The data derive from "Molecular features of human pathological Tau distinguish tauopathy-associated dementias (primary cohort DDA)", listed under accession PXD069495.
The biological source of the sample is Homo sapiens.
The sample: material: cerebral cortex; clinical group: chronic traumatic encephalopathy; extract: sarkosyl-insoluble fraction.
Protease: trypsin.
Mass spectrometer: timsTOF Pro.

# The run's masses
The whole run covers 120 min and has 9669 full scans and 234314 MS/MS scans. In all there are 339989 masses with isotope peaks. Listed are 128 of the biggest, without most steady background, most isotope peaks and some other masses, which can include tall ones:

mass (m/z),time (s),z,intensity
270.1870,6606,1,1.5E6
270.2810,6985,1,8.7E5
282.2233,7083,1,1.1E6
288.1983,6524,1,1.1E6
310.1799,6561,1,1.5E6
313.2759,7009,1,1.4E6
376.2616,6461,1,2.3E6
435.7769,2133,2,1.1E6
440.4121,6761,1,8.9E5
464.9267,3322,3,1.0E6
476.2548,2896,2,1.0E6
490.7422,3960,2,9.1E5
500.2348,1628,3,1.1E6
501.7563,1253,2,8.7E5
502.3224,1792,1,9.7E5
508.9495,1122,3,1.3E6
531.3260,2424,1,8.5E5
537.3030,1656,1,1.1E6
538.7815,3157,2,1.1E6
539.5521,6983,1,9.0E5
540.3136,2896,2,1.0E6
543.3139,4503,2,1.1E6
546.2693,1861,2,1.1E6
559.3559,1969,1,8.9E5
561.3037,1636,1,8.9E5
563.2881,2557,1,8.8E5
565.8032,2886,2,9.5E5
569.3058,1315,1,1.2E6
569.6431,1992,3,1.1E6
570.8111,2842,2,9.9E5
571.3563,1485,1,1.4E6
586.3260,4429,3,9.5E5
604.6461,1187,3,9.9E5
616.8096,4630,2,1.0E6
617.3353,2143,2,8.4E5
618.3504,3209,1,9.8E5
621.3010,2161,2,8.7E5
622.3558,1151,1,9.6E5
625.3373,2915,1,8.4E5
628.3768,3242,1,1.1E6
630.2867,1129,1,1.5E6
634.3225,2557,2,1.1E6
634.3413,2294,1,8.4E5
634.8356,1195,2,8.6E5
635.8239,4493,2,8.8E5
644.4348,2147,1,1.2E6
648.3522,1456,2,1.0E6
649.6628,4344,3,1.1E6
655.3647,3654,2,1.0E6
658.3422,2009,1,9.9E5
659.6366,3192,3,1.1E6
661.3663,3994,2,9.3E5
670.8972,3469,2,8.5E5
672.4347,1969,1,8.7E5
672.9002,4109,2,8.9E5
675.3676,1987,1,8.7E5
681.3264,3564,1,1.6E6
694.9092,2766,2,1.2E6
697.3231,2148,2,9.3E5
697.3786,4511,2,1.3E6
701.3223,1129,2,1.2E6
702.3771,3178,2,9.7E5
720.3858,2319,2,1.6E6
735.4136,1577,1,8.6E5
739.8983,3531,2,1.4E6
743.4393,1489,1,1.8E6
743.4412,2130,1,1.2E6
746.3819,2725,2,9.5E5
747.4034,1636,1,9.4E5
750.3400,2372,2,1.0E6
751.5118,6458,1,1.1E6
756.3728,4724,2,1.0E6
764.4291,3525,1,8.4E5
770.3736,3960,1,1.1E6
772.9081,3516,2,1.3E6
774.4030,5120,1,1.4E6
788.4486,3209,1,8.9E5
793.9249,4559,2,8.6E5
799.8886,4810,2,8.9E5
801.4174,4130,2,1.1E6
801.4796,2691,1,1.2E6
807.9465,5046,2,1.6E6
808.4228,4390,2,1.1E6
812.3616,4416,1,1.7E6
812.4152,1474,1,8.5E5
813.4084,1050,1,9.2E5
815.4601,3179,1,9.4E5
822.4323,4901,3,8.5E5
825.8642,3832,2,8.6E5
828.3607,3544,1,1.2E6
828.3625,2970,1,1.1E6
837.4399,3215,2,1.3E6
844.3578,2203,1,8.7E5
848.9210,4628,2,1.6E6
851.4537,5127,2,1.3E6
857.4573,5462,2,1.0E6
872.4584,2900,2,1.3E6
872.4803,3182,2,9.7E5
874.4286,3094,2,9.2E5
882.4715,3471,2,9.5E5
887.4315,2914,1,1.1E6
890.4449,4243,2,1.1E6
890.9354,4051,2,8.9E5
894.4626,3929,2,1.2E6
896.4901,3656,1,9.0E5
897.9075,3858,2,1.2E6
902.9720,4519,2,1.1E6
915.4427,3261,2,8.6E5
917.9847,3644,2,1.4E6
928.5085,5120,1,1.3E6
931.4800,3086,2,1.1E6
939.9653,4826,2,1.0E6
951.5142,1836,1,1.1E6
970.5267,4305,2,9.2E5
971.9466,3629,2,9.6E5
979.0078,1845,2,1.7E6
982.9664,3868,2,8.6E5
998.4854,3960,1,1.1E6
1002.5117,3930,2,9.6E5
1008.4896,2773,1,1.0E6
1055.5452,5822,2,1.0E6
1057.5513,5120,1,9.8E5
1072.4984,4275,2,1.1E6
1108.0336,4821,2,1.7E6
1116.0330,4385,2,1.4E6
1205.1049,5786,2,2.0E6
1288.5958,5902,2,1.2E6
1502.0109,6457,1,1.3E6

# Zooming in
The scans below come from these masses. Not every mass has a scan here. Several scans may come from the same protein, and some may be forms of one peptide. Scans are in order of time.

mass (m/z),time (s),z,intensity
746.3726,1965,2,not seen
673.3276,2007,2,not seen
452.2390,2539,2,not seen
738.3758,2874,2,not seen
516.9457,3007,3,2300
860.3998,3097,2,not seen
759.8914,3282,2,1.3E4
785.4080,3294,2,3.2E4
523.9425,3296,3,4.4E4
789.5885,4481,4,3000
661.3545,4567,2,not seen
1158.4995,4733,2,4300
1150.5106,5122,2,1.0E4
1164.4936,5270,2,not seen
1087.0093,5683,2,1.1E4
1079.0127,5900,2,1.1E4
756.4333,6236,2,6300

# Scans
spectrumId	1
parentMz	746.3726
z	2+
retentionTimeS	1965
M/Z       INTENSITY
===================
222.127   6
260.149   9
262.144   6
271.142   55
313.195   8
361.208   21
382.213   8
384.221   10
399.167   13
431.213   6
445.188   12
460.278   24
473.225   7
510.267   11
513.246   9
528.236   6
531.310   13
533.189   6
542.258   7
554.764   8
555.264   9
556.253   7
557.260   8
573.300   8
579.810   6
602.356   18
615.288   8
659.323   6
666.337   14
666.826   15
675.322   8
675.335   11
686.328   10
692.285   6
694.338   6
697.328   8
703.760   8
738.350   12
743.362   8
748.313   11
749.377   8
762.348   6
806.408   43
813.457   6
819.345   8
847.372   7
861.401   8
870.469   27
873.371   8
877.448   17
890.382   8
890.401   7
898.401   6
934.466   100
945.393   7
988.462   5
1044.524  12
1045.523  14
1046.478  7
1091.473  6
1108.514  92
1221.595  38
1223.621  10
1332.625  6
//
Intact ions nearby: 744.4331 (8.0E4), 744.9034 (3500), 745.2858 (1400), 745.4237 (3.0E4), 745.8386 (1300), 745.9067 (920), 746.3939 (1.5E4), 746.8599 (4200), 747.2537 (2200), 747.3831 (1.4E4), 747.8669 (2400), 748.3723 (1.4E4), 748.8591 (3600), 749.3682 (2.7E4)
Plausible peptides:
#1 AAQLC[Propionamide]GAGM[Oxidation]AAVVDK (prob. 99%)
Source protein: Hexokinase-1 (HK1, P19367)
Fragment annotation: y2 = 262.144; y3 = 361.208; y4 = 460.278; y5 = 531.310; y6 = 602.356; y7 = 749.377; y8 = 806.408; y9 = 877.448; y10 = 934.466; y11 = 1108.514; y11 2+ = 554.764; y12 = 1221.595; y13 2+ = 675.335; b3 = 271.142; b4 = 384.221; b6 = 615.288; b7 = 686.328; b8 = 743.362; b9 = 890.382; y10-CH4SO = 870.469; y11-NH3 = 1091.473; y13-NH3 = 1332.625; y13-H2O 2+ = 666.337; y13-NH3 2+ = 666.826; b9-NH3 = 873.371; y11 2+ isotope = 555.264

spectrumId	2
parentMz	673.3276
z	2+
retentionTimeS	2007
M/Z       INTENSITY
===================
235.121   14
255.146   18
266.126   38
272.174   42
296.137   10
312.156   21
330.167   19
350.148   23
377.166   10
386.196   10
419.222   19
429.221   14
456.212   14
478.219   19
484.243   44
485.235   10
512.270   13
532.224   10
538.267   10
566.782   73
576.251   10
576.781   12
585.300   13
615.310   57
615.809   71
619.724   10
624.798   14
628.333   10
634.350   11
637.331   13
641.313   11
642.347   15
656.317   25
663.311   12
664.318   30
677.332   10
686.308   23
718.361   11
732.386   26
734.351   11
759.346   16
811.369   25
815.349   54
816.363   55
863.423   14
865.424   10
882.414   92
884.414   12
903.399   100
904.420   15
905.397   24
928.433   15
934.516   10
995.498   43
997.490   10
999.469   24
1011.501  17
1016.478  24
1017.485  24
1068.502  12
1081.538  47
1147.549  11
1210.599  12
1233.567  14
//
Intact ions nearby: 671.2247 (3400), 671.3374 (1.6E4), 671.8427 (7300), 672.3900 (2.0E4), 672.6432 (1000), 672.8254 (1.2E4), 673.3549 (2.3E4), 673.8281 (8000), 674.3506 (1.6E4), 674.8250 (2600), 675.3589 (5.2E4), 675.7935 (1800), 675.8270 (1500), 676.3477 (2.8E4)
Plausible peptides:
#1 ISELSGC[Propionamide]TPDPR (prob. 99%)
Source protein: L-2-hydroxyglutarate dehydrogenase, mitochondrial (L2HGDH, Q9H9P8)
Fragment annotation: y2 = 272.174; y4 = 484.243; y5 = 585.300; y6 = 759.346; y7 = 816.363; y8 = 903.399; y9 = 1016.478; b3 = 330.167; y2-NH3 = 255.146; y9-NH3 = 999.469; b3-H2O = 312.156; b5-H2O = 512.270; prec-H2O 2+ = 664.318; y9 isotope = 1017.485
Further peaks fit a co-eluting peptide: HQAFMAELASNK, 2+, precursor 673.83. Ions: b2 = 266.126; y4 = 419.222; b6 = 686.308; y7 = 732.386; b7 = 815.349; b8 = 928.433; y10 = 1081.538

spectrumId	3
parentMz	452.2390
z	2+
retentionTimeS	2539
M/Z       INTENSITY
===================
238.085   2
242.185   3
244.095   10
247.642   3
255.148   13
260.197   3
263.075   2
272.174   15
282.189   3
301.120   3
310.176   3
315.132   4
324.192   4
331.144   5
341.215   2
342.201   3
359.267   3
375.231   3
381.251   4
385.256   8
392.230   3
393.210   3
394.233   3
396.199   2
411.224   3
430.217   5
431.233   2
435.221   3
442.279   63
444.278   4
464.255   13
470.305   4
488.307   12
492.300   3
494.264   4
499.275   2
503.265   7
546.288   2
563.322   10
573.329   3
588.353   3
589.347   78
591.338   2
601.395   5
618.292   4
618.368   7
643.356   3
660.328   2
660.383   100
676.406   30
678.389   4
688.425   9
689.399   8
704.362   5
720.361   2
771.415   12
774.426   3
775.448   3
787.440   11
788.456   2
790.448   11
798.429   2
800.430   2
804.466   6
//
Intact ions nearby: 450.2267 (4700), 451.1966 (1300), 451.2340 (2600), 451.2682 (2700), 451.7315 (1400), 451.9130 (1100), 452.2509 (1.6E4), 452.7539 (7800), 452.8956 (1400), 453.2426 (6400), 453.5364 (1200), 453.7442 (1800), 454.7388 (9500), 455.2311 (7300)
Plausible peptides:
#1 DQAFGLPR (prob. 99%)
Source protein: Heat shock protein beta-1 (HSPB1, P04792)
Fragment annotation: y2 = 272.174; y3 = 385.256; y4 = 442.279; y5 = 589.347; y6 = 660.383; y7 = 788.456; b2 = 244.095; b3 = 315.132; y2-NH3 = 255.148; y6-NH3 = 643.356; y7-NH3 = 771.415

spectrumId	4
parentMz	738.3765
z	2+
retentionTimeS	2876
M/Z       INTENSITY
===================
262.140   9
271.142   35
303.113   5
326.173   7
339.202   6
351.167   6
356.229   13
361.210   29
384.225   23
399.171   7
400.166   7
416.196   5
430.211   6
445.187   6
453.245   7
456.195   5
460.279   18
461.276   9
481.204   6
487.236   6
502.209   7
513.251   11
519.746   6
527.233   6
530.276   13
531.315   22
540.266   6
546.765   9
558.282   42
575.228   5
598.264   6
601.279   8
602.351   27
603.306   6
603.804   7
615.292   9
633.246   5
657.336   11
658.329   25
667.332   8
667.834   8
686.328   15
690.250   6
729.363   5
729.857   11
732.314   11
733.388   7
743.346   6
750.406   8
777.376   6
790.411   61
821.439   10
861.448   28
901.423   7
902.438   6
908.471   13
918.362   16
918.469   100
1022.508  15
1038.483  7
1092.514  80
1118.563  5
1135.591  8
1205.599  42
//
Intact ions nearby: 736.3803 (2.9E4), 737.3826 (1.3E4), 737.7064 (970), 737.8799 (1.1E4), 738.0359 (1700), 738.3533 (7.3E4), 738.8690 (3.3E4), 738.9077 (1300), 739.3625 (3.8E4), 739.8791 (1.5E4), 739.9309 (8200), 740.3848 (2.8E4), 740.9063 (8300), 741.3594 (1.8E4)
Relative to scan 1, this peptide measures about 15.99 Da lighter. Recurring here: scan 1's b6, b7, b8, y2, y3, y4, y5 and y6. Moved by the same mass: that scan's y7 to 733.388, y8 to 790.411, y9 to 861.448, y10 to 918.469, y11 to 1092.514.
Plausible peptides:
#1 AAQLC[Propionamide]GAGMAAVVDK (prob. 99%)
Source protein: Hexokinase-1 (HK1, P19367)
Fragment annotation: y2 = 262.140; y3 = 361.210; y4 = 460.279; y5 = 531.315; y6 = 602.351; y7 = 733.388; y8 = 790.411; y9 = 861.448; y10 = 918.469; y11 = 1092.514; y11 2+ = 546.765; y12 = 1205.599; y12 2+ = 603.306; y13 2+ = 667.332; b3 = 271.142; b4 = 384.225; b6 = 615.292; b7 = 686.328; b8 = 743.346; y13-H2O 2+ = 658.329; b5-H2O = 540.266; b6-NH3 = 598.264; a4 = 356.229; prec-H2O 2+ = 729.363; prec-NH3 2+ = 729.857; C[Propionamide]GA internal = 303.113; QLC[Propionamide] internal = 416.196; AQLC[Propionamide] internal = 487.236; y12 2+ isotope = 603.804; y13 2+ isotope = 667.834

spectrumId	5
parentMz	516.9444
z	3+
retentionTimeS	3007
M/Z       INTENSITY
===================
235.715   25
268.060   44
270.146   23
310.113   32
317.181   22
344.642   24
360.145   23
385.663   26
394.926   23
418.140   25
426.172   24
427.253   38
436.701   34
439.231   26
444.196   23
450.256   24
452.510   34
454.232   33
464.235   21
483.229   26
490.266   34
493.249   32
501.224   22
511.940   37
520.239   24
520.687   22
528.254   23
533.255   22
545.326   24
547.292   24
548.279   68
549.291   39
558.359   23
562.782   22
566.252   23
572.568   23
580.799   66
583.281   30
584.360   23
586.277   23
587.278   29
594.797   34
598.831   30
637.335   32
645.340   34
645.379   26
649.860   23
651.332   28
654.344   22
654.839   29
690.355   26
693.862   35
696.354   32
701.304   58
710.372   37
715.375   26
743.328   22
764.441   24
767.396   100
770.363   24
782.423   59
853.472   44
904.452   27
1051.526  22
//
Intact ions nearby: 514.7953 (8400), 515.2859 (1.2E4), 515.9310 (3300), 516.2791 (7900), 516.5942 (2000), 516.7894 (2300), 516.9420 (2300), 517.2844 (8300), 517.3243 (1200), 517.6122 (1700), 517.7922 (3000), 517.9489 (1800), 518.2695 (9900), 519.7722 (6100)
Plausible peptides:
#1 QIE[Dehydrated]ETLAHFHLTK (prob. 60%)
#2 QIEET[Dehydrated]LAHFHLTK (prob. 20%)
#3 QIEE[Dehydrated]TLAHFHLTK (prob. 10%)
Source protein: Hexokinase-1 (HK1, P19367)
Fragment annotation (best match): y5 = 645.379; y6 = 782.423; y7 = 853.472; y10 2+ = 598.831; y11 2+ = 654.344; b5 = 583.281; b6 = 696.354; b7 = 767.396; b8 = 904.452; b9 = 1051.526; b10 2+ = 594.797; b11 2+ = 651.332; y11-H2O 2+ = 645.340; b5-NH3 = 566.252; b10-NH3 2+ = 586.277

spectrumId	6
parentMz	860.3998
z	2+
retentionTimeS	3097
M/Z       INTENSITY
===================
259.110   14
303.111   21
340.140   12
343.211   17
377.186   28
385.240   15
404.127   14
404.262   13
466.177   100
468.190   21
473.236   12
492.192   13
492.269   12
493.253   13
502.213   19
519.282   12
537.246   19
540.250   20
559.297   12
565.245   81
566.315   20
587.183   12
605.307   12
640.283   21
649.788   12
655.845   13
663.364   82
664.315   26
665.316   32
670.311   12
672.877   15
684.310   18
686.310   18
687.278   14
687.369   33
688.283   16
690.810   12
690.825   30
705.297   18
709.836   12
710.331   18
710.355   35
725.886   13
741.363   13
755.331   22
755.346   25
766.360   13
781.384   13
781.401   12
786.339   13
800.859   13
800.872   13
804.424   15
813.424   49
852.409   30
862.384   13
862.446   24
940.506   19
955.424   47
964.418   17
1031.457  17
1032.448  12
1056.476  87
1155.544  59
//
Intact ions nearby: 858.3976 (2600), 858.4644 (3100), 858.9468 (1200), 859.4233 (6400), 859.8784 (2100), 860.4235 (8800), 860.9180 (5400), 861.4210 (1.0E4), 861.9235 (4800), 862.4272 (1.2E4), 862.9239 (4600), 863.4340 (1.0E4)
Plausible peptides:
#1 C[Propionamide]QYVVTC[Propionamide]AGLYSDR (prob. 99%)
Source protein: L-2-hydroxyglutarate dehydrogenase, mitochondrial (L2HGDH, Q9H9P8)
Fragment annotation: y4 = 540.250; y6 = 710.355; y7 = 781.384; y8 = 955.424; y9 = 1056.476; y10 = 1155.544; b2 = 303.111; b3 = 466.177; b4 = 565.245; b5 = 664.315; a4 = 537.246

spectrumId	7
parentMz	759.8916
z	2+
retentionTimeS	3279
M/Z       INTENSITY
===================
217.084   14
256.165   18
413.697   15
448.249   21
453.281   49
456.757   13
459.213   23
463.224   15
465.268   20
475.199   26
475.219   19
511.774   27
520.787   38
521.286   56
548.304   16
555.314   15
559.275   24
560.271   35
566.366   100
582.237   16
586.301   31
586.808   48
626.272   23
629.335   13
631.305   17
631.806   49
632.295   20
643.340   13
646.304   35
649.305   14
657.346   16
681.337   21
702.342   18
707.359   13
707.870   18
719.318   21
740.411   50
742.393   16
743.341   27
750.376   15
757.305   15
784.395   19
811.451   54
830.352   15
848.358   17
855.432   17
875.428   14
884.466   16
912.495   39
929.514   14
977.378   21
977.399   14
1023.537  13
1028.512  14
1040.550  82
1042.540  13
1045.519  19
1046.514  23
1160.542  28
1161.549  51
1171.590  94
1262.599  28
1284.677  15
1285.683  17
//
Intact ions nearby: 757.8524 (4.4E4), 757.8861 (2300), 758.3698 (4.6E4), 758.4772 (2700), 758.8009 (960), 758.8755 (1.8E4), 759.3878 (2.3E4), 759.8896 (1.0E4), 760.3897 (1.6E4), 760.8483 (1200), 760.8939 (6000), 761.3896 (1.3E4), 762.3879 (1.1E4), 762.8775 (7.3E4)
Plausible peptides: no peptide assigned

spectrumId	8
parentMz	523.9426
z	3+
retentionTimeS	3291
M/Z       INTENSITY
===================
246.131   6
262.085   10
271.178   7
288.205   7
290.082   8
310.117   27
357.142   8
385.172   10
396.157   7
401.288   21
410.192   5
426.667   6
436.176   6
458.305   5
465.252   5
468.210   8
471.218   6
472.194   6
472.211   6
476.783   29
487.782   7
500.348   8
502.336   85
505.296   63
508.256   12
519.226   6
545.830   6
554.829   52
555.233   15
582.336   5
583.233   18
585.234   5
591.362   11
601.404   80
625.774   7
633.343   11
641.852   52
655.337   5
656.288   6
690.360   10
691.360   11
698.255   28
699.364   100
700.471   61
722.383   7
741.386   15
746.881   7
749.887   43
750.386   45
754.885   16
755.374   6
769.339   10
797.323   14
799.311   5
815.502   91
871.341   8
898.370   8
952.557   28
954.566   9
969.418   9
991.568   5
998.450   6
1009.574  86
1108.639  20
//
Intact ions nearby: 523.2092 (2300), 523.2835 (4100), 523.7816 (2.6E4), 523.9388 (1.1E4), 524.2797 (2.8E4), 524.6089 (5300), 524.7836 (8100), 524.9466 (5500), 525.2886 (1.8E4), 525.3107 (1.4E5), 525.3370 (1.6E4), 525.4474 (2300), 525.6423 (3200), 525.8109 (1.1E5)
Plausible peptides:
#1 ATDC[Propionamide]VGHDVVTLLR (prob. 99%)
Source protein: Hexokinase-1 (HK1, P19367)
Fragment annotation: y2 = 288.205; y3 = 401.288; y4 = 502.336; y5 = 601.404; y6 = 700.471; y7 = 815.502; y8 = 952.557; y8 2+ = 476.783; y9 = 1009.574; y9 2+ = 505.296; y10 = 1108.639; y10 2+ = 554.829; y11 2+ = 641.852; y12 2+ = 699.364; y13 2+ = 749.887; b9 = 969.418; y2-NH3 = 271.178; y9-H2O = 991.568; y10-H2O 2+ = 545.830; y11-NH3 2+ = 633.343; y12-H2O 2+ = 690.360; y13-NH3 2+ = 741.386; b8-H2O 2+ = 426.667; DC[Propionamide]-CO internal = 262.085; DC[Propionamide] internal = 290.082; GHD internal = 310.117; y13 2+ isotope = 750.386

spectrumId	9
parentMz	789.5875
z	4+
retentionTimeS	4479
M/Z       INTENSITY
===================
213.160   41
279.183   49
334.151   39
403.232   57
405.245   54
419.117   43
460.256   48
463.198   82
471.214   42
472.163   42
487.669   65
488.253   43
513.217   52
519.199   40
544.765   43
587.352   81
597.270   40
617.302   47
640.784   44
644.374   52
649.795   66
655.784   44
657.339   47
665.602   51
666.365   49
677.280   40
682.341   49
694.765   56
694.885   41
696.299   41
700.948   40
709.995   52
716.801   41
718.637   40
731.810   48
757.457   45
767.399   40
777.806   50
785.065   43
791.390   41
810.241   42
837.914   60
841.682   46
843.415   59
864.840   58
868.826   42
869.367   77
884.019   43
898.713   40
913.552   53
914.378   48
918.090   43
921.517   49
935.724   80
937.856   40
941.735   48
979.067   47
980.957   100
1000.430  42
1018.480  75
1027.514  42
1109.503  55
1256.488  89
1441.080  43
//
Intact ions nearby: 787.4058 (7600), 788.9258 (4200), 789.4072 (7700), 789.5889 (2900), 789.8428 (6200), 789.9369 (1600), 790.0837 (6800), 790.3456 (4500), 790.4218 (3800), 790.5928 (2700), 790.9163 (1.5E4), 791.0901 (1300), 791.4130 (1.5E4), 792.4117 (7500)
Plausible peptides:
#1 FWEVISDEHGIDPTGTYHGDSDLQLDR with an iron(III) ion in place of three protons (+52.911 Da); the site is not settled (prob. 40%)
#2 another sequence or form (prob. 60%)
Source protein: Tubulin beta chain (TUBB, P07437), if the peptide is right
Fragment annotation: y3 = 403.232; y5 = 644.374; y9 = 1018.480; b2 = 334.151; b3 = 463.198; b15 2+ = 868.826; b22 2+ = 1256.488; b5-H2O = 657.339

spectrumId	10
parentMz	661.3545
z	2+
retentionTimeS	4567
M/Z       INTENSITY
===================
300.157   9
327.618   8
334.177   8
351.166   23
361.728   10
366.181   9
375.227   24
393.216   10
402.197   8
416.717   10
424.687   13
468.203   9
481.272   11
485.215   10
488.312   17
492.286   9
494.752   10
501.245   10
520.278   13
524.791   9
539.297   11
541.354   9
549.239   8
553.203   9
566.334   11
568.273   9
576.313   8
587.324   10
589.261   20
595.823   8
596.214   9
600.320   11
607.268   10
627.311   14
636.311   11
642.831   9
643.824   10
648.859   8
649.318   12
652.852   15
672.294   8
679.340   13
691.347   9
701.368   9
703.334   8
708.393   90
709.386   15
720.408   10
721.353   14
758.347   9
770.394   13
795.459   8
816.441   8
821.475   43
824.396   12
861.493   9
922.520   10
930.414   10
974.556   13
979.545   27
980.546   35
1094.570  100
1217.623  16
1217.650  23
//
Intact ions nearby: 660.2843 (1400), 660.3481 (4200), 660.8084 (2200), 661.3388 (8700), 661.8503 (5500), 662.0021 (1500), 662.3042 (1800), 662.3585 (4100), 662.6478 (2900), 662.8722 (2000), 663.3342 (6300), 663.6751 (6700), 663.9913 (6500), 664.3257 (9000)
Plausible peptides:
#1 NLDGTLGYLLDK (prob. 99%)
Source protein: Protein zer-1 homolog (ZER1, Q7Z7L7)
Fragment annotation: y3 = 375.227; y4 = 488.312; y6 = 708.393; y7 = 821.475; y8 = 922.520; y9 = 979.545; y10 = 1094.570; y9-H2O 2+ = 481.272; y11-NH3 2+ = 595.823; LGY internal = 334.177

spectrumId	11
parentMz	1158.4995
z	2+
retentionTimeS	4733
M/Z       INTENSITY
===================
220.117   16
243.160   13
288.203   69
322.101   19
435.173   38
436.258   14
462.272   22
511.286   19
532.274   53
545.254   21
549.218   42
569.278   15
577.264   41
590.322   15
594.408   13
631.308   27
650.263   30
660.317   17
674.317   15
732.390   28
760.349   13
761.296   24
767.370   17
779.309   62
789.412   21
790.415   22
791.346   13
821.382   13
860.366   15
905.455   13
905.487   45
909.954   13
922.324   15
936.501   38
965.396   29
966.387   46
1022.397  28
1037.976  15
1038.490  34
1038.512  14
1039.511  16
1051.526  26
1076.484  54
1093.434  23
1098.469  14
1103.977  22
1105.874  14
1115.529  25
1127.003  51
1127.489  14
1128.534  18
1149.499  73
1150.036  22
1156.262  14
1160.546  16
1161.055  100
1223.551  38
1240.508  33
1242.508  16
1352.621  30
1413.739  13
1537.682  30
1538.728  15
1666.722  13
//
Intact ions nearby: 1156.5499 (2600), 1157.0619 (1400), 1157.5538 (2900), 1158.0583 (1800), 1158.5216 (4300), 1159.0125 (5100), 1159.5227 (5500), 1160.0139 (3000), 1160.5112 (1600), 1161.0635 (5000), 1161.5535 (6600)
Plausible peptides:
#1 M[Oxidation]C[Propionamide]INTEWGAFGDDGSLEDIR (prob. 99%)
Source protein: Hexokinase-1 (HK1, P19367)
Fragment annotation: y2 = 288.203; y4 = 532.274; y6 = 732.390; y7 = 789.412; y10 = 1076.484; y11 = 1223.551; y14 = 1537.682; y15 = 1666.722; b3 = 435.173; b4 = 549.218; b5 = 650.263; b6 = 779.309; b7 = 965.396; b8 = 1022.397; b9 = 1093.434; b10 = 1240.508; y14-H2O 2+ = 760.349; b6-H2O = 761.296; prec-H2O 2+ = 1149.499

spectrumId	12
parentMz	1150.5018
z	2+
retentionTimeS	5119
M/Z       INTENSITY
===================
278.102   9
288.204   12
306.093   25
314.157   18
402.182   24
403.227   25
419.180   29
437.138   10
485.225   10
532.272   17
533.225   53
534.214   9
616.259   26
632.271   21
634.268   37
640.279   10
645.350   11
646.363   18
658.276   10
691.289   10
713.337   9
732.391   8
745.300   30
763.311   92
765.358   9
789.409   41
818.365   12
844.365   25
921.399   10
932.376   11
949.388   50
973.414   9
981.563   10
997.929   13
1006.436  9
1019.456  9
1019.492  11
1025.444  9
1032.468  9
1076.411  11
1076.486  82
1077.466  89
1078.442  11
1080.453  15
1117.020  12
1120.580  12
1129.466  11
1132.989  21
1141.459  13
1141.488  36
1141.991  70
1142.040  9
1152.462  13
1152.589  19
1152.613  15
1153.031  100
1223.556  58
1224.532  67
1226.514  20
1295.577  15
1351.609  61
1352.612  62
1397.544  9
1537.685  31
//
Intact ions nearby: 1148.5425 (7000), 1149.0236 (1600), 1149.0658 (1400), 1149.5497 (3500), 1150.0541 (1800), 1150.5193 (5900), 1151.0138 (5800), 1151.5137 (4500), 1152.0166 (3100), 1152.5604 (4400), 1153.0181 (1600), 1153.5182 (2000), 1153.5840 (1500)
Relative to scan 11, this peptide measures about 16.00 Da lighter. The peaks in common include scan 11's y2, y4, y6, y7, y10, y11 and y14. Shifted by that mass: that scan's b3 to 419.180, b4 to 533.225, b5 to 634.268, b6 to 763.311, b7 to 949.388.
Plausible peptides:
#1 MC[Propionamide]INTEWGAFGDDGSLEDIR (prob. 99%)
Source protein: Hexokinase-1 (HK1, P19367)
Fragment annotation: y2 = 288.204; y3 = 403.227; y4 = 532.272; y5 = 645.350; y6 = 732.391; y7 = 789.409; y9 = 1019.456; y10 = 1076.486; y11 = 1223.556; y13 = 1351.609; y14 = 1537.685; b2 = 306.093; b3 = 419.180; b4 = 533.225; b5 = 634.268; b6 = 763.311; b7 = 949.388; b9 = 1077.466; b10 = 1224.532; b5-H2O = 616.259; b6-H2O = 745.300; b7-NH3 = 932.376; a2 = 278.102; a7 = 921.399; prec-H2O 2+ = 1141.488; prec-NH3 2+ = 1141.991; C[Propionamide]IN internal = 402.182; y13 isotope = 1352.612

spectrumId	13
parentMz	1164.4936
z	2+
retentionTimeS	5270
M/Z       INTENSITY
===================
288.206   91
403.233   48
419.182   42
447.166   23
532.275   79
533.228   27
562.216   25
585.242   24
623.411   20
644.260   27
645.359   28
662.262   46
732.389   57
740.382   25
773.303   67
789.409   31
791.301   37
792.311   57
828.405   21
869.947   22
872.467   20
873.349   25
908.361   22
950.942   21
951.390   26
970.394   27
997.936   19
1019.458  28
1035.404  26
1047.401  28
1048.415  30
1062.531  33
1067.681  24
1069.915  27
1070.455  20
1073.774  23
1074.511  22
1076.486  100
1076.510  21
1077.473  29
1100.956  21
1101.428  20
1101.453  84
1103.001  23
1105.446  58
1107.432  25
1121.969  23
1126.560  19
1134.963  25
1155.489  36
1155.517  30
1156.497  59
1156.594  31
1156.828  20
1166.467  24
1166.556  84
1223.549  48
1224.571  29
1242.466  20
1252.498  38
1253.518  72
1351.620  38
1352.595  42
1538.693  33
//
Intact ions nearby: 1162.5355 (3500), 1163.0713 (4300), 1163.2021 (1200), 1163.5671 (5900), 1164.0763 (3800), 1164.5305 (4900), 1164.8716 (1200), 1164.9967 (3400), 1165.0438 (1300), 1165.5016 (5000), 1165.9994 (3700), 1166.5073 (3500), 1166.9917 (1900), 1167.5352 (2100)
Relative to scan 12, the neutral mass is about 27.98 Da heavier. Shared peaks include scan 12's y4, y5, y6, y7, y9, y10, y11 and y13. Moved by the same mass: that scan's b3 to 447.166, b5 to 662.262, b6 to 791.301, b9 to 1105.446, b10 to 1252.498.
Plausible peptides:
#1 [Formyl]-MC[Propionamide]INTEWGAFGDDGSLEDIR (prob. 80%)
#2 MC[Propionamide]INT[Formyl]EWGAFGDDGSLEDIR (prob. 10%)
#3 another sequence or form (prob. 10%)
Source protein: Hexokinase-1 (HK1, P19367)
Fragment annotation (best match): y2 = 288.206; y3 = 403.233; y4 = 532.275; y5 = 645.359; y6 = 732.389; y7 = 789.409; y9 = 1019.458; y10 = 1076.486; y11 = 1223.549; y13 = 1351.620; b3 = 447.166; b5 = 662.262; b6 = 791.301; b9 = 1105.446; b10 = 1252.498; b5-H2O = 644.260; b6-H2O = 773.303; a3 = 419.182; prec-H2O 2+ = 1155.489

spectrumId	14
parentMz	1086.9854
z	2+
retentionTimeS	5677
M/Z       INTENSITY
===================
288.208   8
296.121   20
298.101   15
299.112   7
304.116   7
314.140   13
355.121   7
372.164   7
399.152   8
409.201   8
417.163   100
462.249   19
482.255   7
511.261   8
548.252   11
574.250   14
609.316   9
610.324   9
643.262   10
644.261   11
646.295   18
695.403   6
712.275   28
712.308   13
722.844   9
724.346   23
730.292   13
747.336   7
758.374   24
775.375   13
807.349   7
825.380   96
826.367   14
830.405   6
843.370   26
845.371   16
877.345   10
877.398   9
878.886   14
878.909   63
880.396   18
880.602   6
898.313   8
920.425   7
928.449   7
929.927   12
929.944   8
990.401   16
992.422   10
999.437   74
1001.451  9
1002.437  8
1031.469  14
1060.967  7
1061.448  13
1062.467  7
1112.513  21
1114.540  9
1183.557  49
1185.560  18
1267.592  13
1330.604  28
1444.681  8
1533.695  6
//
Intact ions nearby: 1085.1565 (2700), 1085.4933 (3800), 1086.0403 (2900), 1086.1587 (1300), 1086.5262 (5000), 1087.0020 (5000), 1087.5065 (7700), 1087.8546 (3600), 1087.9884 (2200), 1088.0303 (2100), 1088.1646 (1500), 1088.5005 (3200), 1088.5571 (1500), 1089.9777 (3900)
Plausible peptides:
#1 [Acetyl]-ASDTPESLM[Oxidation]ALC[Propionamide]TDFC[Propionamide]LR (prob. 99%)
Source protein: Protein zer-1 homolog (ZER1, Q7Z7L7)
Fragment annotation: y2 = 288.208; y3 = 462.249; y4 = 609.316; y5 = 724.346; y6 = 825.380; y7 = 999.437; y8 = 1112.513; y9 = 1183.557; y10 = 1330.604; y14 2+ = 878.909; b4 = 417.163; b6 = 643.262; b7 = 730.292; b8 = 843.370; b9 = 990.401; b10 = 1061.448; y15-H2O 2+ = 920.425; b3-H2O = 298.101; b4-H2O = 399.152; b7-H2O = 712.275; SDT internal = 304.116

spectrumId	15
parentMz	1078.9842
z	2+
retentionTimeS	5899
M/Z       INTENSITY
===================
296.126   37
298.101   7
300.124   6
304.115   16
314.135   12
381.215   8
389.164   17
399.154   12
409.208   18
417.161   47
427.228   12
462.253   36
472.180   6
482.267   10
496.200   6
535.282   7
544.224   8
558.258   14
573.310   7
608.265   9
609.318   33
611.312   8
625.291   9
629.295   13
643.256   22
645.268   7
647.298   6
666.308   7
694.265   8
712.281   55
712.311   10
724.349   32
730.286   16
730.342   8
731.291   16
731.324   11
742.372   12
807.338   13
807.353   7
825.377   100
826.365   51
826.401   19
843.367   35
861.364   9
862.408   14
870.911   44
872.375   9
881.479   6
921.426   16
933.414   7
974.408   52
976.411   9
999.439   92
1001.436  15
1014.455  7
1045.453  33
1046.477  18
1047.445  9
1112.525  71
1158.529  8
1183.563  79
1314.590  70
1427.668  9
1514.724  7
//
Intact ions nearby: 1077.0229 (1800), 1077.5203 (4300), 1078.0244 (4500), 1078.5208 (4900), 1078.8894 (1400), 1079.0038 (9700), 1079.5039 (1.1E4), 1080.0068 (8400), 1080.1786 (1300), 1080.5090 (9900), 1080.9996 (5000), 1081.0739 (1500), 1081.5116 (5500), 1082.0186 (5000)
Compared with scan 14, the neutral mass is about 16.00 Da lighter. The peaks in common include that scan's b8, y3, y4, y5, y6, y7, y8 and y9. Shifted by that mass, divided by the ion's charge: that scan's b9 to 974.408, b10 to 1045.453, y10 to 1314.590, y14 2+ to 870.911.
Plausible peptides:
#1 [Acetyl]-ASDTPESLMALC[Propionamide]TDFC[Propionamide]LR (prob. 99%)
Source protein: Protein zer-1 homolog (ZER1, Q7Z7L7)
Fragment annotation: y3 = 462.253; y4 = 609.318; y5 = 724.349; y6 = 825.377; y7 = 999.439; y8 = 1112.525; y9 = 1183.563; y10 = 1314.590; y11 = 1427.668; y12 = 1514.724; y14 2+ = 870.911; y15 2+ = 921.426; b4 = 417.161; b6 = 643.256; b7 = 730.286; b8 = 843.367; b9 = 974.408; b10 = 1045.453; b11 = 1158.529; y14-NH3 2+ = 862.408; b3-H2O = 298.101; b4-H2O = 399.154; b5-H2O = 496.200; b7-H2O = 712.281; a4 = 389.164; DTP-H2O internal = 296.126; SDT internal = 304.115; DTP internal = 314.135; PESLM internal = 558.258; PESLMA internal = 629.295

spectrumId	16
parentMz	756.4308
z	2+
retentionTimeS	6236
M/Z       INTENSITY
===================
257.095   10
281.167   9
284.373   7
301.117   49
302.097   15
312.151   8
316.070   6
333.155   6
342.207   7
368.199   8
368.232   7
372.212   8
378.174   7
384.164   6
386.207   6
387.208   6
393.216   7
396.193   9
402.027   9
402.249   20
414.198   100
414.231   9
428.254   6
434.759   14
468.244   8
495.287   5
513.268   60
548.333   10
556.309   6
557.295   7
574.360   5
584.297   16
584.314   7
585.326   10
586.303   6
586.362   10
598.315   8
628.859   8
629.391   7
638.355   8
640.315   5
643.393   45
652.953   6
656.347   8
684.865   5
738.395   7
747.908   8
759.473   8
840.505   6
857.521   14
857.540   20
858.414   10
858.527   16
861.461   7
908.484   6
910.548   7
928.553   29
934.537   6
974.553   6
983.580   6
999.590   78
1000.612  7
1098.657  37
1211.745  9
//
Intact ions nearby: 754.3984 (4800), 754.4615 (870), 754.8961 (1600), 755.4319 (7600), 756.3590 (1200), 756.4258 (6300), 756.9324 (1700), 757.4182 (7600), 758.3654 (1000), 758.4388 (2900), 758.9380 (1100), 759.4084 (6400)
Plausible peptides:
#1 [Formyl]-SANLVAATLGAILNR (prob. 90%)
Source protein: Hexokinase-1 (HK1, P19367)
Fragment annotation: y3 = 402.249; y5 = 586.362; y6 = 643.393; y8 = 857.521; y9 = 928.553; y10 = 999.590; y11 = 1098.657; y12 = 1211.745; b3 = 301.117; b4 = 414.198; b5 = 513.268; b6 = 584.297; y8-NH3 = 840.505; y9-H2O = 910.548; b4-H2O = 396.193; b10-H2O = 908.484; a6 = 556.309; prec-NH3 2+ = 747.908

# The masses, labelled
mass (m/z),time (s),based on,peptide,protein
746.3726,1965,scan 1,AAQLC[Propionamide]GAGM[Oxidation]AAVVDK,HK1
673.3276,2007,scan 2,ISELSGC[Propionamide]TPDPR,L2HGDH
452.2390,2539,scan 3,DQAFGLPR,HSPB1
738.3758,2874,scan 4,AAQLC[Propionamide]GAGMAAVVDK,HK1
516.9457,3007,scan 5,QIE[Dehydrated]ETLAHFHLTK (site uncertain),HK1
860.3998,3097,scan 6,C[Propionamide]QYVVTC[Propionamide]AGLYSDR,L2HGDH
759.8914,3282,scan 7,unassigned,-
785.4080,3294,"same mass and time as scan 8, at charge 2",ATDC[Propionamide]VGHDVVTLLR,HK1
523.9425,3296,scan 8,ATDC[Propionamide]VGHDVVTLLR,HK1
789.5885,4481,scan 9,FWEVISDEHGIDPTGTYHGDSDLQLDR with an iron(III) ion in place of three protons (+52.911 Da) (unlocalised) (only a guess),"TUBB, if the peptide is right"
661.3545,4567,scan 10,NLDGTLGYLLDK,ZER1
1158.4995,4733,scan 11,M[Oxidation]C[Propionamide]INTEWGAFGDDGSLEDIR,HK1
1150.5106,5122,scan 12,MC[Propionamide]INTEWGAFGDDGSLEDIR,HK1
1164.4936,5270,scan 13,[Formyl]-MC[Propionamide]INTEWGAFGDDGSLEDIR (site uncertain),HK1
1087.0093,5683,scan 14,[Acetyl]-ASDTPESLM[Oxidation]ALC[Propionamide]TDFC[Propionamide]LR,ZER1
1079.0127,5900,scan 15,[Acetyl]-ASDTPESLMALC[Propionamide]TDFC[Propionamide]LR,ZER1
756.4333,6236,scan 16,[Formyl]-SANLVAATLGAILNR,HK1

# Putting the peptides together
- Scans 1, 4, 5, 8, 11, 12, 13 and 16: 5 peptides of Hexokinase-1 (HK1, P19367). These scans cover residues 255-274, 382-396, 469-481, 625-638 and 830-844 of its 917 residues.
- Scans 2 and 6: 2 peptides of L-2-hydroxyglutarate dehydrogenase, mitochondrial (L2HGDH, Q9H9P8). These scans cover residues 252-277 of its 463 residues.
- Scans 10, 14 and 15: 2 peptides of Protein zer-1 homolog (ZER1, Q7Z7L7). These scans cover residues 2-31 of its 766 residues.